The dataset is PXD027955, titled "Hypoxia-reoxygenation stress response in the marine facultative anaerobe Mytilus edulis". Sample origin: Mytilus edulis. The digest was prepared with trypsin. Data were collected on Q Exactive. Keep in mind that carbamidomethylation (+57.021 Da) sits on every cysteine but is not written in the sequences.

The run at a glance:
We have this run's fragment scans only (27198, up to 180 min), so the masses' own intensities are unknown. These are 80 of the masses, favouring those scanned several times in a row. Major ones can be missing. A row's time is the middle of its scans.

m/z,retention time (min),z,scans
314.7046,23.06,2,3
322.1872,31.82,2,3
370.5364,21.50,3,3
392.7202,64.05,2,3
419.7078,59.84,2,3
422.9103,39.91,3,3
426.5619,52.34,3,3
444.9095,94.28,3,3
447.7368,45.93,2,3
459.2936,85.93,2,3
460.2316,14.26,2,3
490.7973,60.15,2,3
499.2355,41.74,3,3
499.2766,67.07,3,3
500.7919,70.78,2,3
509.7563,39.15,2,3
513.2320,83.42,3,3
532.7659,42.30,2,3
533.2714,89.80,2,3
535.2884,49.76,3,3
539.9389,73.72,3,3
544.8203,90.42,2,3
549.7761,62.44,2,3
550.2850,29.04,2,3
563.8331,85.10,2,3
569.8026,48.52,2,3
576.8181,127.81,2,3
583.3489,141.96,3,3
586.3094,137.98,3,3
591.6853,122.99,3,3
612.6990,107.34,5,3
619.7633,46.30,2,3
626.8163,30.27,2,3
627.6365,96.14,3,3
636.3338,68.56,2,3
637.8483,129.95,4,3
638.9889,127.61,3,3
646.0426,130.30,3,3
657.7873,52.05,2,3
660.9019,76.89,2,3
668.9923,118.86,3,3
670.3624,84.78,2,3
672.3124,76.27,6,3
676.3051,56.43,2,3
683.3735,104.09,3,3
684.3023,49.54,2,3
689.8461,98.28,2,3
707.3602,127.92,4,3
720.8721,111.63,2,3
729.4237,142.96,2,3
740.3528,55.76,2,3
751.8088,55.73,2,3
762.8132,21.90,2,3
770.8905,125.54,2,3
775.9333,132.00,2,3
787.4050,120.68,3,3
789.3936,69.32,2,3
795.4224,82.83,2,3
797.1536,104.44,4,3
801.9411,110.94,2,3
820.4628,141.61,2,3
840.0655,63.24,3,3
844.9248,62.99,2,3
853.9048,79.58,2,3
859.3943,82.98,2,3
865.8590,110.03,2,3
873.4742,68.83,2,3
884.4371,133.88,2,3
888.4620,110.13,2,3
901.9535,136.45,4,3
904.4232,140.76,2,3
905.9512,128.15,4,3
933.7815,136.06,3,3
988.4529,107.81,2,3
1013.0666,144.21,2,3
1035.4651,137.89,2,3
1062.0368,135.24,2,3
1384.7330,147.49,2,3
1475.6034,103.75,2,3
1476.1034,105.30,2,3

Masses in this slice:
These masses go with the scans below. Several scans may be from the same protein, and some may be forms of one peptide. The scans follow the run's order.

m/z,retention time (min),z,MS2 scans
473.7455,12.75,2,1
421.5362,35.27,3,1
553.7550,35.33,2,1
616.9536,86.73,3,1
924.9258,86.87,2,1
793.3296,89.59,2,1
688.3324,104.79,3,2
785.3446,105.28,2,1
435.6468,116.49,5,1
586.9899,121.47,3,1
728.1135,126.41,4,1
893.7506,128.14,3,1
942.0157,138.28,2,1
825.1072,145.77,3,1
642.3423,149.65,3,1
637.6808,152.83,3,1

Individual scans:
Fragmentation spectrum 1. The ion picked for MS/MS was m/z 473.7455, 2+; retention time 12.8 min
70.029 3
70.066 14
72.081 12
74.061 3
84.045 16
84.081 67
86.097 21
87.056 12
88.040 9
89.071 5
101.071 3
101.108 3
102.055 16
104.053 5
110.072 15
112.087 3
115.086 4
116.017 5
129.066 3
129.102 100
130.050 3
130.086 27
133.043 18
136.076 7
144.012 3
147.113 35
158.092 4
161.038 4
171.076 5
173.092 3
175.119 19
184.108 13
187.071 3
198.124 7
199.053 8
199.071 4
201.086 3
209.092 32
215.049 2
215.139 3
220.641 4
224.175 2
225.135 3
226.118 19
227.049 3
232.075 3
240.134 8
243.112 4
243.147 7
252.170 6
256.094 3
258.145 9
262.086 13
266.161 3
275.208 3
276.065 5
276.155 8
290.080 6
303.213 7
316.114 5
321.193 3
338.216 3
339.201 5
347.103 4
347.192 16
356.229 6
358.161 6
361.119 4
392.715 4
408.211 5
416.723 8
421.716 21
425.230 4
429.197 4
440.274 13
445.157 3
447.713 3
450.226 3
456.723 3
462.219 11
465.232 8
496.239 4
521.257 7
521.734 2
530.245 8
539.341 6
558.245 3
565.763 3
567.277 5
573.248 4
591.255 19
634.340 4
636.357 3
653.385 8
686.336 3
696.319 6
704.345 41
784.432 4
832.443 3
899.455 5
Interpretation: NKLEDAEK
Confidence: 99%
Source protein: IolG (MEDL_61643, A0A8S3V0P9)
Matched peaks:
m/z 84.045: imm(E-H2O)
m/z 84.081: imm(K-NH3)
m/z 86.097: imm(L/I)
m/z 87.056: a1
m/z 88.040: imm(D)
m/z 101.108: imm(K)
m/z 102.055: imm(E)
m/z 129.102: y1-H2O
m/z 130.086: y1-NH3
m/z 147.113: y1
m/z 225.135: b2-H2O
m/z 226.118: b2-NH3
m/z 243.147: b2
m/z 258.145: y2-H2O
m/z 276.155: y2
m/z 316.114: internal EDA
m/z 338.216: b3-H2O
m/z 339.201: b3-NH3
m/z 347.192: y3
m/z 356.229: b3
m/z 358.161: internal LED
m/z 408.211: y7-NH3^2
m/z 416.723: y7^2
m/z 429.197: internal LEDA
m/z 445.157: internal EDAE
m/z 462.219: y4
m/z 465.232: parent-NH3^2
m/z 573.248: y5-H2O
m/z 686.336: y6-H2O
m/z 704.345: y6
m/z 832.443: y7

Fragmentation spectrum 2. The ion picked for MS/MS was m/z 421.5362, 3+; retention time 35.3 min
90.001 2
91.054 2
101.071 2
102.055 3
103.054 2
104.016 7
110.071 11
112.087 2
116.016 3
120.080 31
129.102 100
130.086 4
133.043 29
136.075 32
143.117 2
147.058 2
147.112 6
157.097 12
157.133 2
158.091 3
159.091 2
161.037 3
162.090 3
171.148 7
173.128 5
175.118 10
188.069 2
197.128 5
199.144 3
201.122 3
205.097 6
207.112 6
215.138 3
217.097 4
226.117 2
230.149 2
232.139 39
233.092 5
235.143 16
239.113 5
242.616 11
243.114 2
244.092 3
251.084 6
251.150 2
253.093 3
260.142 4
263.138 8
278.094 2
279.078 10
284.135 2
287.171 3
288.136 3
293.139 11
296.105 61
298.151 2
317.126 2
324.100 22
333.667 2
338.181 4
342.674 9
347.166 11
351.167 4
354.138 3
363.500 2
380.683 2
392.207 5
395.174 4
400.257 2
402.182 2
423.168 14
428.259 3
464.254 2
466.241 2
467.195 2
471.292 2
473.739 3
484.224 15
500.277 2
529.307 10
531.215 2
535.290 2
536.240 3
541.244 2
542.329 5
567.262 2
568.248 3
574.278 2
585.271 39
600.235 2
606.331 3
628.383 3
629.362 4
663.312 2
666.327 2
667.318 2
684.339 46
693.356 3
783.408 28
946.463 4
Interpretation: GVCYVVTHDGR
Confidence: 99%
Source protein: 40S ribosomal protein S4 (MEDL_13267, A0A8S3QPG8)
Matched peaks:
m/z 110.071: imm(H)
m/z 112.087: imm(R-NH3)
m/z 129.102: a2
m/z 133.043: imm(C(cam))
m/z 136.075: imm(Y)
m/z 157.097: b2
m/z 158.091: y1-NH3
m/z 171.148: internal VV-CO
m/z 173.128: internal VT-CO
m/z 175.118: y1
m/z 199.144: internal VV
m/z 201.122: internal VT
m/z 232.139: y2
m/z 235.143: internal YV-CO
m/z 239.113: internal TH
m/z 242.616: y4^2
m/z 253.093: internal HD
m/z 263.138: internal YV
m/z 284.135: y5-H2O^2
m/z 293.139: y5^2
m/z 296.105: internal CY-CO
m/z 317.126: b3
m/z 324.100: internal CY
m/z 333.667: y6-H2O^2
m/z 338.181: internal VTH
m/z 342.674: y6^2
m/z 347.166: y3
m/z 354.138: internal THD
m/z 392.207: y7^2
m/z 423.168: internal VCY
m/z 467.195: y4-NH3
m/z 473.739: y8^2
m/z 484.224: y4
m/z 567.262: y5-H2O
m/z 568.248: y5-NH3
m/z 585.271: y5
m/z 666.327: y6-H2O
m/z 667.318: y6-NH3
m/z 684.339: y6
m/z 783.408: y7
m/z 946.463: y8

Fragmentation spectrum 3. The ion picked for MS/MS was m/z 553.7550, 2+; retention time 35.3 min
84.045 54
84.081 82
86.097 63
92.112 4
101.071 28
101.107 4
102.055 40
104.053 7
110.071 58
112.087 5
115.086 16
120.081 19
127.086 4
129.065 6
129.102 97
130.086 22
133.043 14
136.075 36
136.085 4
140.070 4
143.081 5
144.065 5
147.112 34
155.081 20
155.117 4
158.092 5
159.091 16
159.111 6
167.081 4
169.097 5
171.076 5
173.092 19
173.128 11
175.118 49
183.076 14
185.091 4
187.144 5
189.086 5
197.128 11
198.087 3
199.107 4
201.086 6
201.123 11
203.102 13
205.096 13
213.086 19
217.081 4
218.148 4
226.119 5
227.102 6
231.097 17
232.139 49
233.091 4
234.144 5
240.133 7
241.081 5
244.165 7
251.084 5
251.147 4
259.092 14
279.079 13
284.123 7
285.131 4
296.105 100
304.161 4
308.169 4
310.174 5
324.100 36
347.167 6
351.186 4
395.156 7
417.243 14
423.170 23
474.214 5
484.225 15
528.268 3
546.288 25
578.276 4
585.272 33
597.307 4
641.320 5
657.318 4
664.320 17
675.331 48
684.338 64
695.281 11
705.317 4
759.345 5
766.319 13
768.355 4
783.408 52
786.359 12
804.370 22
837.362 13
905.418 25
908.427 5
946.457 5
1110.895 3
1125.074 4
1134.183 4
Against scan 2, this peptide measures about 156.09 Da lighter. Recurring here: that scan's y1, y2, y3, y4, y5, y6 and y7.
Interpretation: CYVVTHDGR
Confidence: 99%
Source protein: 40S ribosomal protein S4 (MEDL_13267, A0A8S3QPG8)
Matched peaks:
m/z 110.071: imm(H)
m/z 112.087: imm(R-NH3)
m/z 133.043: a1
m/z 136.075: imm(Y)
m/z 158.092: y1-NH3
m/z 175.118: y1
m/z 232.139: y2
m/z 296.105: a2
m/z 324.100: b2
m/z 347.167: y3
m/z 423.170: b3
m/z 484.225: y4
m/z 585.272: y5
m/z 684.338: y6
m/z 783.408: y7
Likely also present: EATEEELER/2 at m/z 553.25, with b2 201.086, y2 304.161, y3 417.243, y4 546.288, y5 675.331, y6 804.370, y7 905.418

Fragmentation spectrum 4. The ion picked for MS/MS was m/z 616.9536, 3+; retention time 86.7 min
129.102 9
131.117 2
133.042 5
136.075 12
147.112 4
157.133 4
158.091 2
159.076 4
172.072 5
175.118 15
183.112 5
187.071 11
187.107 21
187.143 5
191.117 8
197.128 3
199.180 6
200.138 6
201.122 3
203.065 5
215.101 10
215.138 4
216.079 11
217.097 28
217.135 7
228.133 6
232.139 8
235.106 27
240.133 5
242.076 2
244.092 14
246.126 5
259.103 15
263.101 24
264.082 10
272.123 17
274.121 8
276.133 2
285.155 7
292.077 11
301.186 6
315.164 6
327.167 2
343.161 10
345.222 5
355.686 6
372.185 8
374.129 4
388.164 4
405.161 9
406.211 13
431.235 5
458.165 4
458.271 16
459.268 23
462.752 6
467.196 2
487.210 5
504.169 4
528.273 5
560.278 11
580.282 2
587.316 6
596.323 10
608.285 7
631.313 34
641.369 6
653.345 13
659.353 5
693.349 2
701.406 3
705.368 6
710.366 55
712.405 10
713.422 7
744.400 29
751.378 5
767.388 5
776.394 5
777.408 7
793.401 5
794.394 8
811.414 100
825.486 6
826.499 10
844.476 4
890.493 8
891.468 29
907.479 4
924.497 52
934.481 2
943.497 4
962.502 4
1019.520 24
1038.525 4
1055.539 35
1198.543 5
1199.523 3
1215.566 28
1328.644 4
Interpretation: FDSGNLCMITGGHNLGR
Confidence: 99%
Source protein: 40S ribosomal protein S4 (MEDL_13267, A0A8S3QPG8)
Matched peaks:
m/z 133.042: imm(C(cam))
m/z 158.091: y1-NH3
m/z 159.076: internal TG
m/z 172.072: internal GN
m/z 175.118: y1
m/z 187.143: internal IT-CO
m/z 197.128: internal IT-H2O
m/z 200.138: internal NL-CO
m/z 203.065: internal DS
m/z 215.138: internal IT
m/z 228.133: internal NL
m/z 232.139: y2
m/z 235.106: a2
m/z 246.126: internal LC-CO
m/z 259.103: internal SGN
m/z 263.101: b2
m/z 264.082: internal CM-CO
m/z 274.121: internal LC
m/z 285.155: internal GNL
m/z 292.077: internal CM
m/z 345.222: y3
m/z 355.686: y7^2
m/z 372.185: internal SGNL
m/z 374.129: internal DSGN
m/z 388.164: internal NLC
m/z 405.161: internal LCM
m/z 406.211: y8^2
m/z 459.268: y4
m/z 462.752: y9^2
m/z 504.169: b5-NH3
m/z 528.273: y10^2
m/z 596.323: y5
m/z 608.285: y11^2
m/z 653.345: y6
m/z 710.366: y7
m/z 793.401: y8-H2O
m/z 794.394: y8-NH3
m/z 811.414: y8
m/z 907.479: y9-NH3
m/z 924.497: y9
m/z 1055.539: y10
m/z 1198.543: y11-NH3
m/z 1215.566: y11
m/z 1328.644: y12

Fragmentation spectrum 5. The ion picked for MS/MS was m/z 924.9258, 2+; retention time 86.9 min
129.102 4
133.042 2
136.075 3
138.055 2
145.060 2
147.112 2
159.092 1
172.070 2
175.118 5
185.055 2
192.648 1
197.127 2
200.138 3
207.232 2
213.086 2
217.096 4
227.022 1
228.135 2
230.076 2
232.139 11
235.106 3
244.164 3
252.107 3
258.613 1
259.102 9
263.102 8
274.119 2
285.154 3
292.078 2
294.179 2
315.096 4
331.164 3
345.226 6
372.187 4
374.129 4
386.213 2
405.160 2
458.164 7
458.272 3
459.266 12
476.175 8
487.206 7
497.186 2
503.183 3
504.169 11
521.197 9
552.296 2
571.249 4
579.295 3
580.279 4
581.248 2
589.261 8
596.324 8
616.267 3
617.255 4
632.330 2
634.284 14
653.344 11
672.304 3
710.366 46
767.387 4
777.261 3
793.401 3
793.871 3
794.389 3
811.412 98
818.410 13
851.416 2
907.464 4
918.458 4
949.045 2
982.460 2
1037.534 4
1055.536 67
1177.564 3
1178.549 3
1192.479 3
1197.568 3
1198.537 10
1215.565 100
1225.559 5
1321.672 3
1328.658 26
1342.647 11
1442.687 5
Same neutral mass as scan 4, at another charge and at about the same time. The peaks in common include that scan's y4, y5, y6, y7, y8, y10, y11 and y12.
Interpretation: FDSGNLCMITGGHNLGR
Confidence: 99%
Source protein: 40S ribosomal protein S4 (MEDL_13267, A0A8S3QPG8)
Matched peaks:
m/z 133.042: imm(C(cam))
m/z 145.060: internal SG
m/z 172.070: internal GN
m/z 175.118: y1
m/z 200.138: internal NL-CO
m/z 228.135: internal NL
m/z 232.139: y2
m/z 235.106: a2
m/z 252.107: internal HN
m/z 259.102: internal SGN
m/z 263.102: b2
m/z 274.119: internal LC
m/z 285.154: internal GNL
m/z 292.078: internal CM
m/z 345.226: y3
m/z 372.187: internal SGNL
m/z 374.129: internal DSGN
m/z 405.160: internal LCM
m/z 459.266: y4
m/z 503.183: b5-H2O
m/z 504.169: b5-NH3
m/z 521.197: b5
m/z 579.295: y5-NH3
m/z 596.324: y5
m/z 616.267: b6-H2O
m/z 617.255: b6-NH3
m/z 634.284: b6
m/z 653.344: y6
m/z 710.366: y7
m/z 793.401: y8-H2O
m/z 793.871: y15^2
m/z 794.389: y8-NH3
m/z 811.412: y8
m/z 907.464: y9-NH3
m/z 1037.534: y10-H2O
m/z 1055.536: y10
m/z 1198.537: y11-NH3
m/z 1215.565: y11
m/z 1328.658: y12
m/z 1442.687: y13

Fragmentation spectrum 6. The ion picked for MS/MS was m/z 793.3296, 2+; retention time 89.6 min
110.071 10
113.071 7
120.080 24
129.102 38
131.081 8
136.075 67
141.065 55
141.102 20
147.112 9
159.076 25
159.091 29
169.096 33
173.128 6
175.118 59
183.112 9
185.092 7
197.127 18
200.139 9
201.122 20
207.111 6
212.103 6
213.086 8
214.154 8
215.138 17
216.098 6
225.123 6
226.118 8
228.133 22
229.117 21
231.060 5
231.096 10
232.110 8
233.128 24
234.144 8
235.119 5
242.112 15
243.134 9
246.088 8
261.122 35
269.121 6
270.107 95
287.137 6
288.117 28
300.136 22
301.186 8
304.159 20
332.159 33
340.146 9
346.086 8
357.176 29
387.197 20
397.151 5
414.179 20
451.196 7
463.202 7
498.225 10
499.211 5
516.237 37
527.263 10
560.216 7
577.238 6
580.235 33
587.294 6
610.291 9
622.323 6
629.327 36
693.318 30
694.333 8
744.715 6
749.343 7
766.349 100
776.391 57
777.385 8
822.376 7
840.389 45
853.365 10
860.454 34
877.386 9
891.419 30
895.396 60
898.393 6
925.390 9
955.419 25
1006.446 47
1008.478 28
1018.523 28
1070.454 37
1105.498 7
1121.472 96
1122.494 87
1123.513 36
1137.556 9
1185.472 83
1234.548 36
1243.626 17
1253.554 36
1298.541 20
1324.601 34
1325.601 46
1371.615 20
Interpretation: GTELDDDFIEM(+15.99)ER
Confidence: 90%
Source protein: SH3GL (MEDL_37061, A0A8S3STT7)
Matched peaks:
m/z 120.080: imm(F)
m/z 131.081: a2
m/z 141.065: b2-H2O
m/z 159.076: b2
m/z 175.118: y1
m/z 270.107: b3-H2O
m/z 287.137: y2-NH3
m/z 288.117: b3
m/z 304.159: y2
m/z 346.086: internal DDD
m/z 387.197: y3-CH4SO
m/z 451.196: y3
m/z 498.225: b5-H2O
m/z 516.237: b5
m/z 580.235: y4
m/z 629.327: y5-CH4SO
m/z 693.318: y5
m/z 776.391: y6-CH4SO
m/z 822.376: y6-H2O
m/z 840.389: y6
m/z 891.419: y7-CH4SO
m/z 955.419: y7
m/z 1006.446: b9
m/z 1070.454: y8
m/z 1121.472: y9-CH4SO
m/z 1185.472: y9
m/z 1234.548: y10-CH4SO
m/z 1298.541: y10
Likely also present: YPAMNIEPMAYER/2 at m/z 792.86, with b2 261.122, b3 332.159, b4 463.202, b5 577.238, y6 766.349, y7 895.396, y8 1008.478, y10 1253.554, y11 1324.601

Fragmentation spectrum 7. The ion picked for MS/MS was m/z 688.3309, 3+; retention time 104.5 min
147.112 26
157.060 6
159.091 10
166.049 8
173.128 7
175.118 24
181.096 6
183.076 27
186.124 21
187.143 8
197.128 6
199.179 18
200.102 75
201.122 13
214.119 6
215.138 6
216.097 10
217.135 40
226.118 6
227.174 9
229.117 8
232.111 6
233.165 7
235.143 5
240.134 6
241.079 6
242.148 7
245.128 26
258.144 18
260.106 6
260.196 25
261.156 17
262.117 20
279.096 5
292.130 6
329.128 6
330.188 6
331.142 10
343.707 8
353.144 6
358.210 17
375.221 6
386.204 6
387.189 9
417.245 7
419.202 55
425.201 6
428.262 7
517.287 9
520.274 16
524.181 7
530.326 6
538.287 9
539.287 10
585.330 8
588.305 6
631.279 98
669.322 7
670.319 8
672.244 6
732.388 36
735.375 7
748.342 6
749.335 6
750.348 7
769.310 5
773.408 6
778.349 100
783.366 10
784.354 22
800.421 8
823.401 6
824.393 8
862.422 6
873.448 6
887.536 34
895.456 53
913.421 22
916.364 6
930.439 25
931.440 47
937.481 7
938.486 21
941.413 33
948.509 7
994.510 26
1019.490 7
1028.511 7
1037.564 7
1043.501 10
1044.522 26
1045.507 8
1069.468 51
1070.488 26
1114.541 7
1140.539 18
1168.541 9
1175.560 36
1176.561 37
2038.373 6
Interpretation: RFDPDFYQVYSQIQEK
Confidence: 99%
Source protein: IolG (MEDL_61643, A0A8S3V0P9)
Matched peaks:
m/z 147.112: y1
m/z 258.144: y2-H2O
m/z 386.204: y3-H2O
m/z 387.189: y3-NH3
m/z 419.202: b3
m/z 631.279: b5
m/z 732.388: y6
m/z 750.348: internal PDFYQV
m/z 778.349: b6
m/z 895.456: y7
m/z 913.421: a7
m/z 941.413: b7
m/z 994.510: y8
m/z 1069.468: b8
m/z 1140.539: a9
m/z 1168.541: b9

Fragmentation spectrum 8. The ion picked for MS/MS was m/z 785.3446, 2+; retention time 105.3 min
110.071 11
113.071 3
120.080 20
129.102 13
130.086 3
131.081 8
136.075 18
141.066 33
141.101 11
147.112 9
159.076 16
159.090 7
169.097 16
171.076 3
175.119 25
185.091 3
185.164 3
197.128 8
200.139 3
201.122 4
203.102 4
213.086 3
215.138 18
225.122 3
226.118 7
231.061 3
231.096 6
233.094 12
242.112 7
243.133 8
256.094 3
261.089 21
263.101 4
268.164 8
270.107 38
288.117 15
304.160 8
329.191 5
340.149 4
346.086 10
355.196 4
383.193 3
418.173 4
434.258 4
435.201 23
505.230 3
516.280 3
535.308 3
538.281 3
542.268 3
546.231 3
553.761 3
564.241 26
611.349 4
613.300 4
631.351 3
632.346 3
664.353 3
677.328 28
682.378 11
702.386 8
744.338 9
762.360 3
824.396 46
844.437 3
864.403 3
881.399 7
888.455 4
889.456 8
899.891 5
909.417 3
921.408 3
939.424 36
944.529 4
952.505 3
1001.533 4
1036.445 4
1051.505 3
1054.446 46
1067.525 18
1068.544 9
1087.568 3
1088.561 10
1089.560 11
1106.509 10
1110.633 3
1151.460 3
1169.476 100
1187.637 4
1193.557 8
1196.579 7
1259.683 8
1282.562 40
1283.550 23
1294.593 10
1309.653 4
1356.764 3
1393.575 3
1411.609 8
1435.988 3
Compared with scan 6, this peptide measures about 15.97 Da lighter. Recurring here: scan 6's b2, b3, y1 and y2. Moved by the same mass: that scan's y9 to 1169.476, y10 to 1282.562.
Interpretation: GTELDDDFIEMER
Confidence: 90%
Source protein: SH3GL (MEDL_37061, A0A8S3STT7)
Matched peaks:
m/z 120.080: imm(F)
m/z 131.081: a2
m/z 141.066: b2-H2O
m/z 159.076: b2
m/z 175.119: y1
m/z 203.102: internal TE-CO
m/z 213.086: internal TE-H2O
m/z 215.138: internal EL-CO
m/z 225.122: internal EL-H2O
m/z 231.061: internal DD
m/z 231.096: internal TE
m/z 233.094: internal EM-CO
m/z 243.133: internal EL
m/z 261.089: internal EM
m/z 263.101: internal DF
m/z 270.107: b3-H2O
m/z 288.117: b3
m/z 304.160: y2
m/z 346.086: internal DDD
m/z 383.193: b4-H2O
m/z 418.173: y3-NH3
m/z 435.201: y3
m/z 505.230: internal DFIE
m/z 546.231: y4-H2O
m/z 564.241: y4
m/z 677.328: y5
m/z 824.396: y6
m/z 921.408: y7-H2O
m/z 939.424: y7
m/z 1036.445: y8-H2O
m/z 1054.446: y8
m/z 1151.460: y9-H2O
m/z 1169.476: y9
m/z 1282.562: y10
m/z 1393.575: y11-H2O
m/z 1411.609: y11

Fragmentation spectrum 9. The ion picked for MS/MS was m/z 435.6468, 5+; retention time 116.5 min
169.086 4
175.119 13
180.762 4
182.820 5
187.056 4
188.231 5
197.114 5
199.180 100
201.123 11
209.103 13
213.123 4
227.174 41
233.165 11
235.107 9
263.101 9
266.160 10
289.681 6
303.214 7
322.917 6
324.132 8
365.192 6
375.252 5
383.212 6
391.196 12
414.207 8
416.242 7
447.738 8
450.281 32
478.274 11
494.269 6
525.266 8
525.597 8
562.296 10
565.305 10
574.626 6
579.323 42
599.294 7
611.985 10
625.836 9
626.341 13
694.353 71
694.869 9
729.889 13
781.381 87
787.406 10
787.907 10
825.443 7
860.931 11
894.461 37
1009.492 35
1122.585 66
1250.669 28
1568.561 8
Interpretation: no peptide assigned

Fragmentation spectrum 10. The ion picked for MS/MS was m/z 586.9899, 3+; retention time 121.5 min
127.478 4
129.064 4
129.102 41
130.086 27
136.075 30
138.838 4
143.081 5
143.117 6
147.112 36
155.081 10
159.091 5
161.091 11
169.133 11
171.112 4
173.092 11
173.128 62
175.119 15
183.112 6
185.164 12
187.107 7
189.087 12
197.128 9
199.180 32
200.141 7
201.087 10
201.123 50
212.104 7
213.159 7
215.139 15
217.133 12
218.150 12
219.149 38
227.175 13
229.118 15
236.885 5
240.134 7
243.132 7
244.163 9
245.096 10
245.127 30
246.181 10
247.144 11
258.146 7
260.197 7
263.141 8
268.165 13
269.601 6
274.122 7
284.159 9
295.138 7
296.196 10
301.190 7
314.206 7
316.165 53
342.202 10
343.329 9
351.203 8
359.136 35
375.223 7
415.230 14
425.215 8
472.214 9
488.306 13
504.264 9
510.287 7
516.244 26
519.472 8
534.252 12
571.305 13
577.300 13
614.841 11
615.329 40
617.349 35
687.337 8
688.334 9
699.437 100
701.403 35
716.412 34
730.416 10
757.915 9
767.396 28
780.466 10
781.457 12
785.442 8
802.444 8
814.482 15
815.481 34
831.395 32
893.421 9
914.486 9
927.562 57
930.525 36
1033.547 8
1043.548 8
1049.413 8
Interpretation: VPSSYPAEIVVLDLEK
Confidence: 98%
Source protein: DHRS7B (MEDL_14234, A0A8S3R352)
Matched peaks:
m/z 129.102: y1-H2O
m/z 130.086: y1-NH3
m/z 136.075: imm(Y)
m/z 147.112: y1
m/z 169.133: a2
m/z 197.128: b2
m/z 258.146: y2-H2O
m/z 284.159: b3
m/z 342.202: internal EIV
m/z 504.264: y4
m/z 510.287: internal PAEIV
m/z 516.244: b5-H2O
m/z 534.252: b5
m/z 617.349: y5
m/z 716.412: y6
m/z 815.481: y7
m/z 831.395: b8
m/z 1043.548: b10

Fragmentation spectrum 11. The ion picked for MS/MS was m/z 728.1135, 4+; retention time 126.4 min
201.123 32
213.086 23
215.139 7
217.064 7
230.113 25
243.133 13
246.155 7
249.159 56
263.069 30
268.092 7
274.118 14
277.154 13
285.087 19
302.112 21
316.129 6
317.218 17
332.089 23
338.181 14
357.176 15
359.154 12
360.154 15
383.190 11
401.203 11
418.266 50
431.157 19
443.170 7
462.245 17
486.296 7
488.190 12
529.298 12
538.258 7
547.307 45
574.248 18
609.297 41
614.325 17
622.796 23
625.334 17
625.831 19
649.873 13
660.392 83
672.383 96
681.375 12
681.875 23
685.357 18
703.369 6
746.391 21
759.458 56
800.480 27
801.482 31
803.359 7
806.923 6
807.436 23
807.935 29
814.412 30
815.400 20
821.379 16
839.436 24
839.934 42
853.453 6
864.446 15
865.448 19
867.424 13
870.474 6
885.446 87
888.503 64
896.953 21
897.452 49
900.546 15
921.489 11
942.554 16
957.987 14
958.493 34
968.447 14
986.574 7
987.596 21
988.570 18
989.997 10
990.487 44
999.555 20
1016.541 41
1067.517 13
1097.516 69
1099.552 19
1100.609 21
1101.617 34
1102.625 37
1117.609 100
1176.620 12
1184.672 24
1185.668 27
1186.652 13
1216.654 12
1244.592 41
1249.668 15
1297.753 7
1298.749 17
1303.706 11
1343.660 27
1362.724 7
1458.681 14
Interpretation: not identified

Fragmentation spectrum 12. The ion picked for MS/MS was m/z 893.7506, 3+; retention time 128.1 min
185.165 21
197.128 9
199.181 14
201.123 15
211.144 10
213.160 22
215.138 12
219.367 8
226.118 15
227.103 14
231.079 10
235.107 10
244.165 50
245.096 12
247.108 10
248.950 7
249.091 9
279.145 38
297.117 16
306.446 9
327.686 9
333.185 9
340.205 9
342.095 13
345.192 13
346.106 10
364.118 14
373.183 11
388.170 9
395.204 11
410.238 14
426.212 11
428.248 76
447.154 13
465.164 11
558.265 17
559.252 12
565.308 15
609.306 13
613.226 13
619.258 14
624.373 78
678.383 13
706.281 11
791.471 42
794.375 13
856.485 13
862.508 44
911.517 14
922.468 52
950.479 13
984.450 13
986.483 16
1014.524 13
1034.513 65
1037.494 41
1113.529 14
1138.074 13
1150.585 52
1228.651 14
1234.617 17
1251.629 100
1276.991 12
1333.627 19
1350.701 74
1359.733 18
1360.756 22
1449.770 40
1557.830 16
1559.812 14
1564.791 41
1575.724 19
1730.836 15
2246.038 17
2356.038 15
Interpretation: TDM(+15.99)TFPAGFMDVVTIDKTQENFR
Confidence: 98%
Source protein: 40S ribosomal protein S4 (MEDL_13267, A0A8S3QPG8)
Matched peaks:
m/z 226.118: internal PAG
m/z 346.106: b3-H2O
m/z 364.118: b3
m/z 447.154: b4-H2O
m/z 465.164: b4
m/z 619.258: internal PAGFMD
m/z 794.375: y6
m/z 922.468: y7
m/z 950.479: y16^2
m/z 1034.513: y18^2
m/z 1037.494: y8
m/z 1150.585: y9
m/z 1234.617: y10-NH3
m/z 1251.629: y10
m/z 1350.701: y11
m/z 1449.770: y12
m/z 1564.791: y13

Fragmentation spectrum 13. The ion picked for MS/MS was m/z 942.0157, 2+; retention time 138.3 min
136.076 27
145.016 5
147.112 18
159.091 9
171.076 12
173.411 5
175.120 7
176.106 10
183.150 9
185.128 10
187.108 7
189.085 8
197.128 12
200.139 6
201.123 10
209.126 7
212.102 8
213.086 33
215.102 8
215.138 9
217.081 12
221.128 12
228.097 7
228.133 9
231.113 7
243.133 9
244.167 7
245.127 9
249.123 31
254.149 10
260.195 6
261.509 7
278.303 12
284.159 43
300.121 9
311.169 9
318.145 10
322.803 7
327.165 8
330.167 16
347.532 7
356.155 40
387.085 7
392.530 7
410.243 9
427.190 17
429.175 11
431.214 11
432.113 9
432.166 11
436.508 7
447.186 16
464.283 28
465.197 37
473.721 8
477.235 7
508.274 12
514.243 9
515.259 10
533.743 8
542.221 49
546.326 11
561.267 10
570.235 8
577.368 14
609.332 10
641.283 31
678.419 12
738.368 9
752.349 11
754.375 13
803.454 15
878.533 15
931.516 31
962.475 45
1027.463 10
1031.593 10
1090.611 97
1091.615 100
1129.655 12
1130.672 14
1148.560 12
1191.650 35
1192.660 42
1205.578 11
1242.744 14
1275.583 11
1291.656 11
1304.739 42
Interpretation: no peptide assigned

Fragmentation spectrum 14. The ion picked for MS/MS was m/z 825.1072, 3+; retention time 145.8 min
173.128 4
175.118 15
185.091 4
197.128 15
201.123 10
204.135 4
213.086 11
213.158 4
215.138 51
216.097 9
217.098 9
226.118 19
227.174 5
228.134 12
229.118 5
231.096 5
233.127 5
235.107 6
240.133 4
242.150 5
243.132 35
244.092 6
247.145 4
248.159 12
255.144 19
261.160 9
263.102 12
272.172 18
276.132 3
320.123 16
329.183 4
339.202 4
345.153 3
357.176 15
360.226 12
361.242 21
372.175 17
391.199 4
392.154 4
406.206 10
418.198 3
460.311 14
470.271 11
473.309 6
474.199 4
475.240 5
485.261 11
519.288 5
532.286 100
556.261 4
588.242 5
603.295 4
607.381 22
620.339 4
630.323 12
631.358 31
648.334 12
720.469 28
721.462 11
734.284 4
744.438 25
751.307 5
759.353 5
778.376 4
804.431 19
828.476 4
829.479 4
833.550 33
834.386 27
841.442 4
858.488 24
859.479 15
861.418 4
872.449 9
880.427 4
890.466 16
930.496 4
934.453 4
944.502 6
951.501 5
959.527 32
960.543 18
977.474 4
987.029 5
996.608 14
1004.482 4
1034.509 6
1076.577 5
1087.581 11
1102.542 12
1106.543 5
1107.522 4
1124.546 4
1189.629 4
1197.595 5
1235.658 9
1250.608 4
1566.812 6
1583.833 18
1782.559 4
Interpretation: LEELNKYPDFNNYLIFVLTK
Confidence: 99%
Source protein: TNPO1 (MEDL_51348, A0A8S3U905)
Matched peaks:
m/z 215.138: a2
m/z 243.132: b2
m/z 248.159: y2
m/z 357.176: internal ELN
m/z 360.226: internal IFV
m/z 361.242: y3
m/z 372.175: b3
m/z 391.199: internal NYL
m/z 392.154: internal NNY
m/z 406.206: internal NKY
m/z 460.311: y4
m/z 473.309: internal LIFV
m/z 474.199: internal PDFN
m/z 485.261: b4
m/z 519.288: internal LNKY
m/z 588.242: internal PDFNN
m/z 607.381: y5
m/z 720.469: y6
m/z 751.307: internal PDFNNY
m/z 833.550: y7
m/z 872.449: b7-H2O
m/z 890.466: b7
m/z 996.608: y8
m/z 1102.542: b9
m/z 1566.812: y13-NH3
m/z 1583.833: y13

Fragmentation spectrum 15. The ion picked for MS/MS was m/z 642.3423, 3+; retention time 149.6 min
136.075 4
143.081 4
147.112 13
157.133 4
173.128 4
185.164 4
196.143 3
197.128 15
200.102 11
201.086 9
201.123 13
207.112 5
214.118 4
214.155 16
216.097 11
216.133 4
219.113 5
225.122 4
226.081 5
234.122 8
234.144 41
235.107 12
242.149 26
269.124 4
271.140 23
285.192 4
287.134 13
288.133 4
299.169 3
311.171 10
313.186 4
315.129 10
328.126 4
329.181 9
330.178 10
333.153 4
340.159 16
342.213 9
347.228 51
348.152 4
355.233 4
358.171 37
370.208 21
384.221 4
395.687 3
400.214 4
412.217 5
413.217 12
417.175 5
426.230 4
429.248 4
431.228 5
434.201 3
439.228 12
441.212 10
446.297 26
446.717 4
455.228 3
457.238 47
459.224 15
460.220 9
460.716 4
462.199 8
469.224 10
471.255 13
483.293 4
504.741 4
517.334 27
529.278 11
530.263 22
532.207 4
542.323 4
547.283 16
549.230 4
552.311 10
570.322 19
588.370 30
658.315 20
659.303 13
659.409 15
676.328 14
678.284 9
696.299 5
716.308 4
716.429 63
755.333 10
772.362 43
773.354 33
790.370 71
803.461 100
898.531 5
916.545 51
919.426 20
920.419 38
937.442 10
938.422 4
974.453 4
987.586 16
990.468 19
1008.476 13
Interpretation: none found
A peptide near this m/z would explain some peaks: QLSFAENFALSGAAAVISK/3 at m/z 642.01, with y1 147.112, y2 234.144, b2 242.149, b3 329.181, y3 347.228, y4 446.297, y5 517.334, y6 588.370, y7 659.409, b6 676.328, y8 716.429, b7 790.370, y9 803.461, y10 916.545, b8 937.442, y11 987.586, b9 1008.476

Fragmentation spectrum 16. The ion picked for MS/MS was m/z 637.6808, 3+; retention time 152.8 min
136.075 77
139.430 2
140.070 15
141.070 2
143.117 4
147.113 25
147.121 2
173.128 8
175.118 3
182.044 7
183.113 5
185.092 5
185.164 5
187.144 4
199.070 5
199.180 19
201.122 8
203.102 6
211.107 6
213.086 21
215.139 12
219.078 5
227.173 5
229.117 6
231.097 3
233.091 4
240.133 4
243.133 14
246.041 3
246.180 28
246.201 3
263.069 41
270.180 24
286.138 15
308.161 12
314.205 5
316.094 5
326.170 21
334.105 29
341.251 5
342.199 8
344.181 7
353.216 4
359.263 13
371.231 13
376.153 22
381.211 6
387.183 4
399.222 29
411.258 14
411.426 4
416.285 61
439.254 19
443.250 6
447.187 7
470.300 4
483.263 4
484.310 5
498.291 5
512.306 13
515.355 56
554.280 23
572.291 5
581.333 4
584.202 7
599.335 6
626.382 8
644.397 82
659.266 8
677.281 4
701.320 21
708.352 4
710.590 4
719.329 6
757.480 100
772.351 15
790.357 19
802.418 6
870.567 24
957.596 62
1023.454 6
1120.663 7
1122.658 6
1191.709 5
Interpretation: no reliable match
A peptide near this m/z would explain some peaks: ETLIDM(+15.99)AYSLIEVGLVK/3 at m/z 637.35, with y1 147.113, b2 231.097, y2 246.180, b3 344.181, y3 359.263, y4 416.285, y5 515.355, b5 572.291, y6 644.397, b6 719.329, y7 757.480, y8 870.567, y9 957.596, y10 1120.663

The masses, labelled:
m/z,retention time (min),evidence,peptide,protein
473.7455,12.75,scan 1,NKLEDAEK,IolG (A0A8S3V0P9)
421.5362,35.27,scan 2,GVCYVVTHDGR,40S ribosomal protein S4 (A0A8S3QPG8)
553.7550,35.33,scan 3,CYVVTHDGR,40S ribosomal protein S4 (A0A8S3QPG8)
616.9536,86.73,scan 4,FDSGNLCMITGGHNLGR,40S ribosomal protein S4 (A0A8S3QPG8)
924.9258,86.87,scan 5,FDSGNLCMITGGHNLGR,40S ribosomal protein S4 (A0A8S3QPG8)
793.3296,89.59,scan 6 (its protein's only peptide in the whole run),GTELDDDFIEM(+15.99)ER,SH3GL (A0A8S3STT7) (rests on one peptide)
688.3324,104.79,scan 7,RFDPDFYQVYSQIQEK,IolG (A0A8S3V0P9)
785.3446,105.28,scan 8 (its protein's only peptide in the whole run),GTELDDDFIEMER,SH3GL (A0A8S3STT7) (rests on one peptide)
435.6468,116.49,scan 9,unassigned,-
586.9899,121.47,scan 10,VPSSYPAEIVVLDLEK,DHRS7B (A0A8S3R352)
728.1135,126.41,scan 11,unassigned,-
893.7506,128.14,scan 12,TDM(+15.99)TFPAGFMDVVTIDKTQENFR,40S ribosomal protein S4 (A0A8S3QPG8)
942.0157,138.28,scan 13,unassigned,-
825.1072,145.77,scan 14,LEELNKYPDFNNYLIFVLTK,TNPO1 (A0A8S3U905)
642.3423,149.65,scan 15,unassigned,-
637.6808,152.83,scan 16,unassigned,-

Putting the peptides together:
- Scans 1 and 7: 2 peptides of IolG (MEDL_61643, A0A8S3V0P9). These scans cover residues 14-21 and 107-122 of its 406 residues.
- Scans 2, 3, 4, 5 and 12: 4 peptides of 40S ribosomal protein S4 (MEDL_13267, A0A8S3QPG8). These scans cover residues 79-101, 136-146 and 176-192 of its 260 residues.